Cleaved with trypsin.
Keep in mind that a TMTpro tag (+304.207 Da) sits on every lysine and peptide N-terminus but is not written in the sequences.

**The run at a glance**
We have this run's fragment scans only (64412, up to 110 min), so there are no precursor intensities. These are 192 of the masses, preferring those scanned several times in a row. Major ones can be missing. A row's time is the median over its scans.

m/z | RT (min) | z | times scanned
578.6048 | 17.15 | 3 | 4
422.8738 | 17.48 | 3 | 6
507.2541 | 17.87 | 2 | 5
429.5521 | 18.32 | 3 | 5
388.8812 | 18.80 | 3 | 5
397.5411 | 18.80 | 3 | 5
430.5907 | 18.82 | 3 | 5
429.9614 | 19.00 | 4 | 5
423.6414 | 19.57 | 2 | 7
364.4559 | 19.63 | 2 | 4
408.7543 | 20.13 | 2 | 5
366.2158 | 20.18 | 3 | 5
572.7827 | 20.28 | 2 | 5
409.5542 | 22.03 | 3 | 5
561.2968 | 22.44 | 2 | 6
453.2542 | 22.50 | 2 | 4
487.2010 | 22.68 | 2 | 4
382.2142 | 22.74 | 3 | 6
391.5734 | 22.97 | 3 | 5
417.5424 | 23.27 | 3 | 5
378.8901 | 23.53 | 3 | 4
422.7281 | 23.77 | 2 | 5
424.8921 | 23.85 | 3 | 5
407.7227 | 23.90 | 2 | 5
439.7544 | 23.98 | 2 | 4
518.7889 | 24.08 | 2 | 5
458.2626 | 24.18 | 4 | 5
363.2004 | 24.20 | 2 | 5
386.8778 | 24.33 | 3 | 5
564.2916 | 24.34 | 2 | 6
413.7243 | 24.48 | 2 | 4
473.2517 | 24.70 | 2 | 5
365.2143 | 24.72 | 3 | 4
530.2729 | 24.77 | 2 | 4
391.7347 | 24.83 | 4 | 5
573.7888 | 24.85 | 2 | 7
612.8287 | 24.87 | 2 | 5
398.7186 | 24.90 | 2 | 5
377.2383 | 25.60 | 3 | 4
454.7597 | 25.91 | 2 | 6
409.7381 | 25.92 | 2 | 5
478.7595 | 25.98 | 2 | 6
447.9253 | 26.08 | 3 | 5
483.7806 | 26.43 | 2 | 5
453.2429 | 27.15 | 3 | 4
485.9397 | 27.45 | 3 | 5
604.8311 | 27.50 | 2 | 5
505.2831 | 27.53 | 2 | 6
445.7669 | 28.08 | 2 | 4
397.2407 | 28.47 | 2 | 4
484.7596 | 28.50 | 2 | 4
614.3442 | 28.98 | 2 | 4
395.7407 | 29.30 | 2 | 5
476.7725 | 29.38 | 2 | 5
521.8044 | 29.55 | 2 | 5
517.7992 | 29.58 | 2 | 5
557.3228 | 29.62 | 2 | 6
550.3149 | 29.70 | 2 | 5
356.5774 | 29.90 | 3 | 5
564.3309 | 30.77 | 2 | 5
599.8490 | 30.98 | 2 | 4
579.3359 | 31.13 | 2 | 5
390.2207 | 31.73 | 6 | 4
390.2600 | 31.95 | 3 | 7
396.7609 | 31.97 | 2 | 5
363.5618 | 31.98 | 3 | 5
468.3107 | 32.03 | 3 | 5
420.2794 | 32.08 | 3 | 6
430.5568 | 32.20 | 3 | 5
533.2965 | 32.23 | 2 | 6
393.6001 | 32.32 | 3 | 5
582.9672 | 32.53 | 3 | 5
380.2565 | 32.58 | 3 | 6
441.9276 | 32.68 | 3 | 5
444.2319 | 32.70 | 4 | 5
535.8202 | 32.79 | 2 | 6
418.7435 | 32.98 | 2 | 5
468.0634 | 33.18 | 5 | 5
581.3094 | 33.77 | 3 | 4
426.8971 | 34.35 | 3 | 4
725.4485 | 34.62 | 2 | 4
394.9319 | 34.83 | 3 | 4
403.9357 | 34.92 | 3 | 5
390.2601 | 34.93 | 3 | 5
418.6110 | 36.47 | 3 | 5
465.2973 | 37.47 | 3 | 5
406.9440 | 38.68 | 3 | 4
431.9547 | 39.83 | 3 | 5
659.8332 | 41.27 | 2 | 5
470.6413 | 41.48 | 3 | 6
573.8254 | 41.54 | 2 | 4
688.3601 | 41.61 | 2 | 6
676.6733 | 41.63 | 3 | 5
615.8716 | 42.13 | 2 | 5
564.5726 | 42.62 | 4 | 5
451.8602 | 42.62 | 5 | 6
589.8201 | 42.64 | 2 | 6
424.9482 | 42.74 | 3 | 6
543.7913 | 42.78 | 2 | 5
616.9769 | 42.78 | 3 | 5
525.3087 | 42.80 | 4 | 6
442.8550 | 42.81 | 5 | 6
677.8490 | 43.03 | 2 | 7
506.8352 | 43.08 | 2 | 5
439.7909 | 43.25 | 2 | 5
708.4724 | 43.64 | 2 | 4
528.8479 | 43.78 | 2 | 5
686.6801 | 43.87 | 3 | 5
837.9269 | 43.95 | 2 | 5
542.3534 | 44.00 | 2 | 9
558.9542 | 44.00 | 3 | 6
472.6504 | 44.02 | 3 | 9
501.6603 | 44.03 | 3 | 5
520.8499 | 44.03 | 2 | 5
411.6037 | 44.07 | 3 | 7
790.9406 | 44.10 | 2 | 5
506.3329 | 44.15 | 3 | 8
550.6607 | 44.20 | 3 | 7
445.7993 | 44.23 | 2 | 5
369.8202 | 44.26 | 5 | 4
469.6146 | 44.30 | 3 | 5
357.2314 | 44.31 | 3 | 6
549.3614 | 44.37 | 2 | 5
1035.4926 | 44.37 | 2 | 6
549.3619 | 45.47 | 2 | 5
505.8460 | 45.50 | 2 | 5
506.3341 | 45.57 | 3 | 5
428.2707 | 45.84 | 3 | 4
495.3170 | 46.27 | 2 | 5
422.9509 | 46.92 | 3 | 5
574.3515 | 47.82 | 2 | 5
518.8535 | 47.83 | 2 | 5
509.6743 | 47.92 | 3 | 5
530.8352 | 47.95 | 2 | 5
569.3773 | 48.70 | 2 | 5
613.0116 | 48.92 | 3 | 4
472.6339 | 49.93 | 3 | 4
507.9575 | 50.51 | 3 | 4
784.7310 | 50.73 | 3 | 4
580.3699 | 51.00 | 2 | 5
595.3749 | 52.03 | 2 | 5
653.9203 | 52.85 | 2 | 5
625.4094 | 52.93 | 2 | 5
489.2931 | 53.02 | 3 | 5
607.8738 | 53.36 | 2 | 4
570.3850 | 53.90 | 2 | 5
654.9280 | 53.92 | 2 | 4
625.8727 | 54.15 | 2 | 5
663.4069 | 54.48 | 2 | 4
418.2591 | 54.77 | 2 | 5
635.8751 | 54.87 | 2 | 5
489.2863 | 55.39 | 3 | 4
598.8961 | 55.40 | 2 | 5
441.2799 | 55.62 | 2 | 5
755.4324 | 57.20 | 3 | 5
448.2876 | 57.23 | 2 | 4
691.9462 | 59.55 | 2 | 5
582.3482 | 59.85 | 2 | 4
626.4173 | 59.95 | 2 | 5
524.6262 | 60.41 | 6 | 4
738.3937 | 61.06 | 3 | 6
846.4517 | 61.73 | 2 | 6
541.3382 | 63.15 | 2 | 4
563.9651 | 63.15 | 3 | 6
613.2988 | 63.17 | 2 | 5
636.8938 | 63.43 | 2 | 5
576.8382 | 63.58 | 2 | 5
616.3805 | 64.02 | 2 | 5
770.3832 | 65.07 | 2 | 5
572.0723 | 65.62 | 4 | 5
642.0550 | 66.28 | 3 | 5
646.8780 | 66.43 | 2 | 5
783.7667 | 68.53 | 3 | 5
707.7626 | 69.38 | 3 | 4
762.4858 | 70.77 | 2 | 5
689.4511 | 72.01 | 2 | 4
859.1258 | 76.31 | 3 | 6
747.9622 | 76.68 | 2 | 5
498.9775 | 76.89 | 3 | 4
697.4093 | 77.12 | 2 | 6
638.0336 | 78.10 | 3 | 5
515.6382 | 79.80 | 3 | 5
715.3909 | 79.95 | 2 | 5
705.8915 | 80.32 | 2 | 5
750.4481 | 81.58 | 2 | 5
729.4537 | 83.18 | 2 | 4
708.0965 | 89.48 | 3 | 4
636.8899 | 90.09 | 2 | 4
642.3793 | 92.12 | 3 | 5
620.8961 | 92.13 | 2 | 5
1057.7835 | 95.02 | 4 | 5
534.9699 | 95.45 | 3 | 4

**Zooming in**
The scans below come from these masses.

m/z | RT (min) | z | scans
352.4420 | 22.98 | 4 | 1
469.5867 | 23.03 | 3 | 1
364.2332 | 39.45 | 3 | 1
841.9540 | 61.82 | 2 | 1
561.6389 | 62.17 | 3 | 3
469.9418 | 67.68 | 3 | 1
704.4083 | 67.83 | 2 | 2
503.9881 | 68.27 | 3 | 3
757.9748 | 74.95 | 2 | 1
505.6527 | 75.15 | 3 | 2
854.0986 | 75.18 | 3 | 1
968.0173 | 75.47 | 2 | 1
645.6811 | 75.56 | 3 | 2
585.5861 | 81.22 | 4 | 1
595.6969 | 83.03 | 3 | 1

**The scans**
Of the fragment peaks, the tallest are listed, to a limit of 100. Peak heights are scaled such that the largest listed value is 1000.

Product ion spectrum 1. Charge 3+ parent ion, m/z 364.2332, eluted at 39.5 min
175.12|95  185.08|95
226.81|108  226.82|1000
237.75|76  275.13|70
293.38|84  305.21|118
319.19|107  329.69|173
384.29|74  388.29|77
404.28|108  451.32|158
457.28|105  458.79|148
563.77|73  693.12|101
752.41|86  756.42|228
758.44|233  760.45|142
Assignments: no ion series assigned
Match: no reliable match

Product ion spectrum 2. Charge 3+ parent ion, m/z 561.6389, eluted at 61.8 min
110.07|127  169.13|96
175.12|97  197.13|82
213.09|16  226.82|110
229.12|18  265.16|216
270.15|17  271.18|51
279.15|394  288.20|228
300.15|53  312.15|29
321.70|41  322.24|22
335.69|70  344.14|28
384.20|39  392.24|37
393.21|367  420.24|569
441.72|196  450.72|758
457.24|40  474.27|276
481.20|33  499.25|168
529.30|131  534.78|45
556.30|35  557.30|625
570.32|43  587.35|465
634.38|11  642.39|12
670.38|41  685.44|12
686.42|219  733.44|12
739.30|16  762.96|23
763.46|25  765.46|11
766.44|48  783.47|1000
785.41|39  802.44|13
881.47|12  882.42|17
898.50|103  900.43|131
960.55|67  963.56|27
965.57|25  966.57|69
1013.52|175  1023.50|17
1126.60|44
Assignments:
110.07 → Imm-H
169.13 → int PV-CO
175.12 → y(1)
197.13 → int PV
213.09 → int DP
229.12 → int LD
270.15 → b(2)-H2O++
271.18 → y(2)-NH3
279.15 → b(2)++
288.20 → y(2)
300.15 → int IGE
312.15 → int DPV
335.69 → b(3)++
344.14 → int LDD
384.20 → b(4)-H2O++
392.24 → y(7)++
393.21 → b(4)++
420.24 → b(1)
441.72 → b(5)-H2O++
450.72 → b(5)++
457.24 → y(4)-NH3
474.27 → y(4)
481.20 → int HLDD
499.25 → b(6)++
529.30 → a(2)
557.30 → b(2)
570.32 → y(5)-NH3
587.35 → y(5)
642.39 → a(3)
670.38 → b(3)
686.42 → y(6)
765.46 → y(7)-H2O
766.44 → y(7)-NH3
783.47 → y(7)
785.41 → b(4)
881.47 → y(8)-NH3
882.42 → b(5)-H2O
898.50 → y(8)
900.43 → b(5)
1013.52 → y(9)
1126.60 → y(10)
Match: DHLDDPVIGELR
Confidence: near certain, 99%
Competing matches: none

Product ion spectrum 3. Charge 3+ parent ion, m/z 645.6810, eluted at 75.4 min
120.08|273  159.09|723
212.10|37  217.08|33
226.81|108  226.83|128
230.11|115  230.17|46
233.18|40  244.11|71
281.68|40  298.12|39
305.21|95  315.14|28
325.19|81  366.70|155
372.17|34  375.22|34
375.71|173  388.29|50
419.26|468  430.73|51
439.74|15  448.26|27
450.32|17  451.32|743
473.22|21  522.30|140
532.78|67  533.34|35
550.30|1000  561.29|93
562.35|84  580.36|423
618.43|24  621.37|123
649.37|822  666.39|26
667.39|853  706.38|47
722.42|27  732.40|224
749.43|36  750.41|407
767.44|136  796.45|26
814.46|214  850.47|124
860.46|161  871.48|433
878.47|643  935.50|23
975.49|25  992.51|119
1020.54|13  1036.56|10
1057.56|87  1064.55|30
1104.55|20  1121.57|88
Assignments:
120.08 → Imm-F
159.09 → Imm-W
212.10 → int TQ-H2O
217.08 → int SE
230.11 → int TQ
244.11 → int WG
281.68 → y(2)-H2O++
305.21 → whole tag
315.14 → int QW
372.17 → int QWG
419.26 → b(1)
451.32 → y(1)
473.22 → int TQWG
522.30 → a(2)
550.30 → b(2)
562.35 → y(2)-H2O
580.36 → y(2)
621.37 → a(3)
649.37 → b(3)
667.39 → y(3)
722.42 → a(4)
732.40 → b(4)-H2O
750.41 → b(4)
796.45 → y(4)-H2O
814.46 → y(4)
850.47 → a(5)
860.46 → b(5)-H2O
871.48 → y(5)
878.47 → b(5)
1057.56 → y(6)
1064.55 → b(6)
1104.55 → b(7)-NH3
1121.57 → b(7)
Match: NMVTQWGFSEK
Confidence: near certain, 99%
Competing matches: none

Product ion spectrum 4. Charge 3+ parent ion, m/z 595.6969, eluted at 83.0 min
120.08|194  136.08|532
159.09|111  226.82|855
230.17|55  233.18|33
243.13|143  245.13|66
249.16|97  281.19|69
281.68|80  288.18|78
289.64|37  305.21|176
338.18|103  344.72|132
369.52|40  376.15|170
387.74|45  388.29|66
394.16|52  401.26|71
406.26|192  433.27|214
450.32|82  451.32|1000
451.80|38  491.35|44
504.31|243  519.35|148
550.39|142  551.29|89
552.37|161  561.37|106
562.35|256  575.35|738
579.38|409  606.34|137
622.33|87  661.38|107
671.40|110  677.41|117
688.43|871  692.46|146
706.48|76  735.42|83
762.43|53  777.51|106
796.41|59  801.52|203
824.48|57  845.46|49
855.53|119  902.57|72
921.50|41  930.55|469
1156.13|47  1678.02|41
Assignments:
136.08 → Imm-Y
243.13 → int LE
281.68 → y(2)-NH3++
305.21 → whole tag
433.27 → b(1)
451.32 → y(1)
504.31 → b(2)
561.37 → y(2)-H2O
562.35 → y(2)-NH3
575.35 → b(3)
579.38 → y(2)
671.40 → b(4)-NH3
688.43 → b(4)
692.46 → y(3)
801.52 → b(5)
855.53 → y(4)
902.57 → a(6)
930.55 → b(6)
Match: QAAILEYLQK
Confidence: near certain, 99%
Competing matches: none

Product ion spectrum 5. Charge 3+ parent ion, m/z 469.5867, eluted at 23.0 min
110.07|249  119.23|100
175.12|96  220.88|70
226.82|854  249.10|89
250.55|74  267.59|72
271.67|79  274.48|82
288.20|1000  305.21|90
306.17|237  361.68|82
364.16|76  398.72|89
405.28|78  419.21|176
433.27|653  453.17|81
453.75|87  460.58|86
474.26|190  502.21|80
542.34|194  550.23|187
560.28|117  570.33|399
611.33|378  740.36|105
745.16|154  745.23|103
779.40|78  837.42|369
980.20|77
Assignments:
110.07 → Imm-H
175.12 → y(1)
288.20 → y(2)
305.21 → whole tag
306.17 → y(5)++
361.68 → y(6)-H2O++
364.16 → int HPE
398.72 → b(4)++
405.28 → a(1)
419.21 → y(7)++
433.27 → b(1)
453.17 → int EHAD
474.26 → y(4)
542.34 → a(2)
550.23 → int PEHAD
560.28 → b(7)++
570.33 → b(2)
611.33 → y(5)
740.36 → y(6)
779.40 → b(4)-NH3
837.42 → y(7)
Match: QHPEHADLR
Confidence: near certain, 99%
Competing matches: none

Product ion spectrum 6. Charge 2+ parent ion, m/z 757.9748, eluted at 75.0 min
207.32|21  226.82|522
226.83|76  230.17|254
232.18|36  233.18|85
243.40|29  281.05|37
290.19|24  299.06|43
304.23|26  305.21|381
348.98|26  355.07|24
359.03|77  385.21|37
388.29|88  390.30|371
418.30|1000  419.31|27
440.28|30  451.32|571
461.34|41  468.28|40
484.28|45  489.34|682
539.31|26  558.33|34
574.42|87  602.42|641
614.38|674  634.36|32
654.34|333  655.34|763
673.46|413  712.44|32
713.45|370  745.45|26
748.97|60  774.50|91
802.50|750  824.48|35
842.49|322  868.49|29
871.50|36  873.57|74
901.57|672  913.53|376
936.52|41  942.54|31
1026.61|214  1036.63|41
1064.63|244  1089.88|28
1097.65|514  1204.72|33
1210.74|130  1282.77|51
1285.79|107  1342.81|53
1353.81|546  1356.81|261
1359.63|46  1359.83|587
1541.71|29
Assignments:
305.21 → whole tag
390.30 → a(1)
418.30 → b(1)
451.32 → y(1)
461.34 → a(2)
489.34 → b(2)
574.42 → a(3)
602.42 → b(3)
614.38 → y(2)
673.46 → b(4)
713.45 → y(3)
748.97 → precursor-H2O++
774.50 → a(5)
802.50 → b(5)
824.48 → y(4)-H2O
842.49 → y(4)
873.57 → a(6)
901.57 → b(6)
913.53 → y(5)
1026.61 → y(6)
1036.63 → a(7)
1064.63 → b(7)
1097.65 → y(7)
Match: IALAEVYK
Confidence: near certain, 99%
Competing matches: none

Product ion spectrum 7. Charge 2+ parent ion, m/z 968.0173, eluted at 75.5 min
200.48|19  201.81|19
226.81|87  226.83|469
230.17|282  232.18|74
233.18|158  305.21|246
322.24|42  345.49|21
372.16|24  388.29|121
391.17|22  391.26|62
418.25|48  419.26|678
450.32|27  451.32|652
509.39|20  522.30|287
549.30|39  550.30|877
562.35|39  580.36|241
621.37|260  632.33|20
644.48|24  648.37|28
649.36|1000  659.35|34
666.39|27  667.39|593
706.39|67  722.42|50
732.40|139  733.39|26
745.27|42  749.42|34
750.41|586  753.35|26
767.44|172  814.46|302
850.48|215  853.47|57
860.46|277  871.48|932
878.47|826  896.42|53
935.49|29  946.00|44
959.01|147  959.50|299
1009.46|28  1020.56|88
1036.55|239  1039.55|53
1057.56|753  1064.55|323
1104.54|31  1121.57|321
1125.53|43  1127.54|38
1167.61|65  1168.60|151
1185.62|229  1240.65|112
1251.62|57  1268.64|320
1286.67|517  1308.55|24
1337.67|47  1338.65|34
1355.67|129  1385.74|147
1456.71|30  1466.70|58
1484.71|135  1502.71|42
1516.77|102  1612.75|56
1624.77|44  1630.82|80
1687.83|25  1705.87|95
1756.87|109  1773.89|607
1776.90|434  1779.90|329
Same neutral mass as scan 3, in a different charge state and at about the same time. The peaks in common include that scan's b(6), b(7), y(1), y(2), y(3), y(4), y(5) and y(6).
Assignments:
305.21 → whole tag
391.26 → a(1)
419.26 → b(1)
451.32 → y(1)
522.30 → a(2)
550.30 → b(2)
562.35 → y(2)-H2O
580.36 → y(2)
621.37 → a(3)
632.33 → b(3)-NH3
649.36 → b(3)
667.39 → y(3)
722.42 → a(4)
732.40 → b(4)-H2O
733.39 → b(4)-NH3
750.41 → b(4)
814.46 → y(4)
850.48 → a(5)
853.47 → y(5)-H2O
860.46 → b(5)-H2O
871.48 → y(5)
878.47 → b(5)
959.01 → precursor-H2O++
959.50 → precursor-NH3++
1036.55 → a(6)
1039.55 → y(6)-H2O
1057.56 → y(6)
1064.55 → b(6)
1104.54 → b(7)-NH3
1121.57 → b(7)
1167.61 → y(7)-H2O
1168.60 → y(7)-NH3
1185.62 → y(7)
1240.65 → a(8)
1251.62 → b(8)-NH3
1268.64 → b(8)
1286.67 → y(8)
1337.67 → b(9)-H2O
1338.65 → b(9)-NH3
1355.67 → b(9)
1385.74 → y(9)
1466.70 → b(10)-H2O
1484.71 → b(10)
1516.77 → y(10)
Match: NMVTQWGFSEK
Confidence: near certain, 99%
Competing matches: none

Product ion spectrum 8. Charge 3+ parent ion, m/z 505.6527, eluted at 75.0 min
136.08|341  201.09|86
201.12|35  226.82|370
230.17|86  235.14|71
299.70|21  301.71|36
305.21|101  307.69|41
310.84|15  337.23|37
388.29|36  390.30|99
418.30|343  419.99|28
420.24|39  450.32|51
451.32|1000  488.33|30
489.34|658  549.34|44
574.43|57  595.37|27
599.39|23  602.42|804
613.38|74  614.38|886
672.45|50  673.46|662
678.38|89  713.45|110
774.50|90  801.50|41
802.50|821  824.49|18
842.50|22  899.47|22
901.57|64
Same neutral mass as scan 6, in a different charge state and at about the same time. The peaks in common include scan 6's b(2), b(3), b(4), b(5), b(6), y(1), y(2) and y(3).
Assignments:
136.08 → Imm-Y
201.09 → int AE
305.21 → whole tag
307.69 → y(2)++
390.30 → a(1)
418.30 → b(1)
451.32 → y(1)
489.34 → b(2)
574.43 → a(3)
602.42 → b(3)
614.38 → y(2)
673.46 → b(4)
713.45 → y(3)
774.50 → a(5)
802.50 → b(5)
824.49 → y(4)-H2O
901.57 → b(6)
Match: IALAEVYK
Confidence: near certain, 99%
Competing matches: none

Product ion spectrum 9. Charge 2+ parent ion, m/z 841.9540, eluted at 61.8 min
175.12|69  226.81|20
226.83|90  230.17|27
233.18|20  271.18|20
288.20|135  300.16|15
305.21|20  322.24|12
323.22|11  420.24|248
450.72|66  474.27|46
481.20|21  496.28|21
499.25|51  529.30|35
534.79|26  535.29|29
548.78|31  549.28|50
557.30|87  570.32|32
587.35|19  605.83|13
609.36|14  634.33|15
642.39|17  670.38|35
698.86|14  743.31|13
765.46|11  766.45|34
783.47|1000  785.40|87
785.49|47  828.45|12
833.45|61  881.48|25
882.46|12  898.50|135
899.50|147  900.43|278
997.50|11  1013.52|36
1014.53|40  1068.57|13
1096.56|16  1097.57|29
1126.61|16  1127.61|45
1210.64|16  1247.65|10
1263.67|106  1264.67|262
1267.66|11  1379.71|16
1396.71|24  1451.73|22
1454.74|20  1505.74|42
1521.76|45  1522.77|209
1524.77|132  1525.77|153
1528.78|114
Same neutral mass as scan 2, in a different charge state and at about the same time. Shared peaks include scan 2's y(1), y(2), y(4), y(5), y(7), y(8), y(9) and y(10).
Assignments:
175.12 → y(1)
271.18 → y(2)-NH3
288.20 → y(2)
300.16 → int IGE
305.21 → whole tag
420.24 → b(1)
474.27 → y(4)
481.20 → int HLDD
496.28 → int PVIGE
499.25 → b(6)++
529.30 → a(2)
548.78 → b(7)++
557.30 → b(2)
570.32 → y(5)-NH3
587.35 → y(5)
609.36 → int PVIGEL
642.39 → a(3)
670.38 → b(3)
765.46 → y(7)-H2O
783.47 → y(7)
898.50 → y(8)
899.50 → y(8) isotope
900.43 → b(5)
997.50 → b(6)
1013.52 → y(9)
1014.53 → y(9) isotope
1068.57 → a(7)
1096.56 → b(7)
1126.61 → y(10)
1263.67 → y(11)
Match: DHLDDPVIGELR
Confidence: near certain, 99%
Competing matches: none

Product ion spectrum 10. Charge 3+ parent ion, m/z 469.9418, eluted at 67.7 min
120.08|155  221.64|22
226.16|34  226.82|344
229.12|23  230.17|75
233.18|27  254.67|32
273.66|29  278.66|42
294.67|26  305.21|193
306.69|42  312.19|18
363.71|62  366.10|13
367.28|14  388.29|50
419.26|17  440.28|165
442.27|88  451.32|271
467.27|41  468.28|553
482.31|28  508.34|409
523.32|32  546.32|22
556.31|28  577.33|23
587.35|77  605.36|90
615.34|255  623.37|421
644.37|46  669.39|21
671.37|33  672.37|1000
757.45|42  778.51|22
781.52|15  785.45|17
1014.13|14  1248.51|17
Assignments:
120.08 → Imm-F
226.16 → y(1)++
229.12 → int ID
254.67 → y(2)++
305.21 → whole tag
312.19 → y(3)++
440.28 → a(1)
451.32 → y(1)
468.28 → b(1)
508.34 → y(2)
587.35 → a(2)
605.36 → y(3)-H2O
615.34 → b(2)
623.37 → y(3)
644.37 → a(3)
672.37 → b(3)
757.45 → a(4)
785.45 → b(4)
Match: YFGIDGK
Confidence: very likely, 95%
Competing matches: none

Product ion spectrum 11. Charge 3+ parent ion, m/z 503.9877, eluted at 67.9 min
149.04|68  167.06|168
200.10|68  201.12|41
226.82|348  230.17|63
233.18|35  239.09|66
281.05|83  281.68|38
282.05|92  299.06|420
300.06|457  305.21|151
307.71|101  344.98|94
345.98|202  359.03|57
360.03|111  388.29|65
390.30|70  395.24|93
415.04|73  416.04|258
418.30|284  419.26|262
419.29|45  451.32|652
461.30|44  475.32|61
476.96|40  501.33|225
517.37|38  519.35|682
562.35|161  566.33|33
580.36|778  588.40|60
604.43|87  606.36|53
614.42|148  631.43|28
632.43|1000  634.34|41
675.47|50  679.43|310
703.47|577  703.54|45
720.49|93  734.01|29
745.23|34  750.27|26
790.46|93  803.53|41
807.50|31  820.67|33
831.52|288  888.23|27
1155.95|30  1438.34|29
Assignments:
200.10 → int AQ
281.68 → y(2)-H2O++
305.21 → whole tag
390.30 → a(1)
395.24 → y(4)-H2O++
418.30 → b(1)
451.32 → y(1)
501.33 → b(2)-H2O
519.35 → b(2)
562.35 → y(2)-H2O
580.36 → y(2)
604.43 → a(3)
614.42 → b(3)-H2O
632.43 → b(3)
675.47 → a(4)
679.43 → y(3)
703.47 → b(4)
790.46 → y(4)-NH3
803.53 → a(5)
831.52 → b(5)
Match: LTLAQVEK
Confidence: near certain, 99%
Competing matches: none

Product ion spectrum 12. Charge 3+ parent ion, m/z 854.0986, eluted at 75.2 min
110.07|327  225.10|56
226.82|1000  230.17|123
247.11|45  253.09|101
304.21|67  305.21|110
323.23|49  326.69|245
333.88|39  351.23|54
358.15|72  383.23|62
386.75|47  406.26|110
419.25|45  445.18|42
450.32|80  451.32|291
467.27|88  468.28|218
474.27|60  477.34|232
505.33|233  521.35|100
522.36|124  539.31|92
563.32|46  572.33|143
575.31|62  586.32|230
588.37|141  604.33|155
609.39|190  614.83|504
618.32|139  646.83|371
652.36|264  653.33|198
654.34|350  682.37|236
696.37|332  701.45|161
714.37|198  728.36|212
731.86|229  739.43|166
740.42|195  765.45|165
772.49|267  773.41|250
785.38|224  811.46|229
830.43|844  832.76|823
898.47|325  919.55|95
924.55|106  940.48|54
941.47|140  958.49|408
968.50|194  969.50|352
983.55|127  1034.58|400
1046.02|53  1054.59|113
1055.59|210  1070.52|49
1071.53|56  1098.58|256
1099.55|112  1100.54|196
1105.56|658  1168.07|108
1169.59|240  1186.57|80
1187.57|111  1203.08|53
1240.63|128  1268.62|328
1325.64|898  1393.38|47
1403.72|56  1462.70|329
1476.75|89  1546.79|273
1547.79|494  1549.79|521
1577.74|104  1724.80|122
Assignments:
110.07 → Imm-H
305.21 → whole tag
358.15 → int HGY
406.26 → b(1)
474.27 → y(4)
477.34 → a(2)
505.33 → b(2)
575.31 → y(5)
588.37 → b(3)-CH4SO
618.32 → b(8)++
646.83 → b(9)++
652.36 → b(3)
701.45 → b(4)-CH4SO
728.36 → b(10)++
731.86 → y(13)++
765.45 → b(4)
772.49 → b(5)-CH4SO
773.41 → y(7)
830.43 → y(8)
832.76 → precursor-CH4SO+++
919.55 → b(6)-CH4SO
940.48 → y(9)-H2O
941.47 → y(9)-NH3
958.49 → y(9)
983.55 → b(6)
1034.58 → b(7)-CH4SO
1098.58 → b(7)
1105.56 → y(10)
1268.62 → y(11)
1325.64 → y(12)
1462.70 → y(13)
1577.74 → y(14)
1724.80 → y(15)
Match: TVM(+15.99)LAFDHGYFQGPTTGLER
Confidence: near certain, 99%
Competing matches: none
Further peaks fit a co-eluting peptide: YADMLAMSAK, 2+, precursor 854.96. Ions: y(1) 451.32, y(2) 522.36, b(2) 539.31, y(3) 609.39, b(3) 654.34, y(4) 740.42, b(4) 785.38, y(5) 811.46, b(5) 898.47, y(6) 924.55, b(6) 969.50, y(7) 1055.59, b(7) 1100.54, b(8) 1187.57

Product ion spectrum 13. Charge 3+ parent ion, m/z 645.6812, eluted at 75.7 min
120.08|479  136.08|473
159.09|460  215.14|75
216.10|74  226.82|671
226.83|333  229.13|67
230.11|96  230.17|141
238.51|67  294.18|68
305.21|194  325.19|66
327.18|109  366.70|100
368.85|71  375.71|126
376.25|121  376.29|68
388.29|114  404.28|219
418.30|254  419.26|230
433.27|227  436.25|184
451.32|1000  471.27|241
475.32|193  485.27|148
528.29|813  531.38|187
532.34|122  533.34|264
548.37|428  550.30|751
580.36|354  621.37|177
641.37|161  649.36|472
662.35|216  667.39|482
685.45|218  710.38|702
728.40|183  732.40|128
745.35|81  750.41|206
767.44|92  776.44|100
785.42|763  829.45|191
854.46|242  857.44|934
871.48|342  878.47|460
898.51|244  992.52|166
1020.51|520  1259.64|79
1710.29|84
The same precursor as scan 3 and at about the same time. Shared peaks include scan 3's b(2), b(3), b(4), b(5), y(1), y(2), y(3) and y(5).
Assignments:
120.08 → Imm-F
159.09 → Imm-W
305.21 → whole tag
419.26 → b(1)
451.32 → y(1)
550.30 → b(2)
580.36 → y(2)
621.37 → a(3)
649.36 → b(3)
667.39 → y(3)
732.40 → b(4)-H2O
750.41 → b(4)
854.46 → y(5)-NH3
871.48 → y(5)
878.47 → b(5)
Match: NMVTQWGFSEK
Confidence: near certain, 99%
Competing matches: none

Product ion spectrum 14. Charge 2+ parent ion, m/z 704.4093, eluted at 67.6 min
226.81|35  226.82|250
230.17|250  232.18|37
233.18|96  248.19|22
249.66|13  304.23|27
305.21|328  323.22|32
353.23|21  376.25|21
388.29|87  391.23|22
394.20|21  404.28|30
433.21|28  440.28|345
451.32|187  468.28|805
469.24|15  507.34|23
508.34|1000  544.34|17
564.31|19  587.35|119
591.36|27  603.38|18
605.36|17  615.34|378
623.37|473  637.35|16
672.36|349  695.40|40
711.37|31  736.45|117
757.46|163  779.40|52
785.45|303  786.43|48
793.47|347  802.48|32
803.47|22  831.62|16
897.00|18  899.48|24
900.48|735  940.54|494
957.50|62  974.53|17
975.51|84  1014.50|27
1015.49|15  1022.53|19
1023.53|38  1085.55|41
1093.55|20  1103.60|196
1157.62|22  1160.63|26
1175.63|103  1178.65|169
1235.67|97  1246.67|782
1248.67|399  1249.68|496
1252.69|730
Same neutral mass as scan 10, at another charge and at about the same time. Recurring here: that scan's b(1), b(2), b(3), b(4), y(1), y(2) and y(3).
Assignments:
305.21 → whole tag
433.21 → int FGID
440.28 → a(1)
451.32 → y(1)
468.28 → b(1)
508.34 → y(2)
587.35 → a(2)
605.36 → y(3)-H2O
615.34 → b(2)
623.37 → y(3)
672.36 → b(3)
695.40 → precursor-H2O++
736.45 → y(4)
757.46 → a(4)
785.45 → b(4)
793.47 → y(5)
900.48 → b(5)
940.54 → y(6)
957.50 → b(6)
Match: YFGIDGK
Confidence: very likely, 95%
Competing matches: none

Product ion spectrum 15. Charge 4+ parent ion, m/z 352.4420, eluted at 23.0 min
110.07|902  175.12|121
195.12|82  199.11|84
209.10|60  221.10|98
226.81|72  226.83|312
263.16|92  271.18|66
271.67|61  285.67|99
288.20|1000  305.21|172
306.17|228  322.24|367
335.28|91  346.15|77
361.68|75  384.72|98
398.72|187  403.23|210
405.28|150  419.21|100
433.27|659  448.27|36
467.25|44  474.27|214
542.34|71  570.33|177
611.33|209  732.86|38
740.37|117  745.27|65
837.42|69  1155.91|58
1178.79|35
The same neutral mass as scan 5, in a different charge state and at about the same time. The peaks in common include scan 5's y(1), y(2), y(4), y(5), y(5)++, y(6), y(7) and y(7)++.
Assignments:
110.07 → Imm-H
175.12 → y(1)
209.10 → int HA
271.18 → y(2)-NH3
285.67 → b(2)++
288.20 → y(2)
305.21 → whole tag
306.17 → y(5)++
361.68 → y(6)-H2O++
398.72 → b(4)++
403.23 → y(3)
405.28 → a(1)
419.21 → y(7)++
433.27 → b(1)
467.25 → b(5)++
474.27 → y(4)
542.34 → a(2)
570.33 → b(2)
611.33 → y(5)
740.37 → y(6)
837.42 → y(7)
Match: QHPEHADLR
Confidence: near certain, 99%
Competing matches: none

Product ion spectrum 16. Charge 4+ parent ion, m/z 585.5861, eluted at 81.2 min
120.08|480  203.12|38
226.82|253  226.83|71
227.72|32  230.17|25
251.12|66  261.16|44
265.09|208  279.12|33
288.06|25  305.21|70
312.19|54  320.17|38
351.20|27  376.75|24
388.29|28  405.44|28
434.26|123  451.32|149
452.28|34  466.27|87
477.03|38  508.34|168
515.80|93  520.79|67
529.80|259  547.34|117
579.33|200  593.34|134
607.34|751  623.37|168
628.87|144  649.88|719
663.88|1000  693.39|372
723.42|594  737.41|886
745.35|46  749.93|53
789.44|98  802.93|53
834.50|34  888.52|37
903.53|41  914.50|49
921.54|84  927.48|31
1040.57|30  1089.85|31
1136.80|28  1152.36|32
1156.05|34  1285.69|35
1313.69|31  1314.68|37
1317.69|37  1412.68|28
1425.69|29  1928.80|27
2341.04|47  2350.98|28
Assignments:
120.08 → Imm-F
305.21 → whole tag
312.19 → y(3)++
451.32 → y(1)
508.34 → y(2)
520.79 → b(7)-H2O++
529.80 → b(7)++
579.33 → b(8)++
623.37 → y(3)
628.87 → b(9)++
693.39 → b(10)++
749.93 → b(11)++
834.50 → b(5)
903.53 → b(6)-H2O
921.54 → b(6)
Match: VLYPGSHVVEIFAN(+0.98)GK
Confidence: very likely, 90%
Competing matches: none

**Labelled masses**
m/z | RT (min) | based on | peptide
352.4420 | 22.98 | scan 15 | QHPEHADLR
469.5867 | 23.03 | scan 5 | QHPEHADLR
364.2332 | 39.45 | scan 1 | unlabelled
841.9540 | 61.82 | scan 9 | DHLDDPVIGELR
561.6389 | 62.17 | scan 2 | DHLDDPVIGELR
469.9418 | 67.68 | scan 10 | YFGIDGK
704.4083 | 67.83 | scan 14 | YFGIDGK
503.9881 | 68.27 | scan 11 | LTLAQVEK
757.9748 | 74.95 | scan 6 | IALAEVYK
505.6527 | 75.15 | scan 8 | IALAEVYK
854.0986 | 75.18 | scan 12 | TVM(+15.99)LAFDHGYFQGPTTGLER
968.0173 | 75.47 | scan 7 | NMVTQWGFSEK
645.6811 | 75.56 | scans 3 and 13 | NMVTQWGFSEK
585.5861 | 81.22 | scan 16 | VLYPGSHVVEIFAN(+0.98)GK
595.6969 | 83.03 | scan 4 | QAAILEYLQK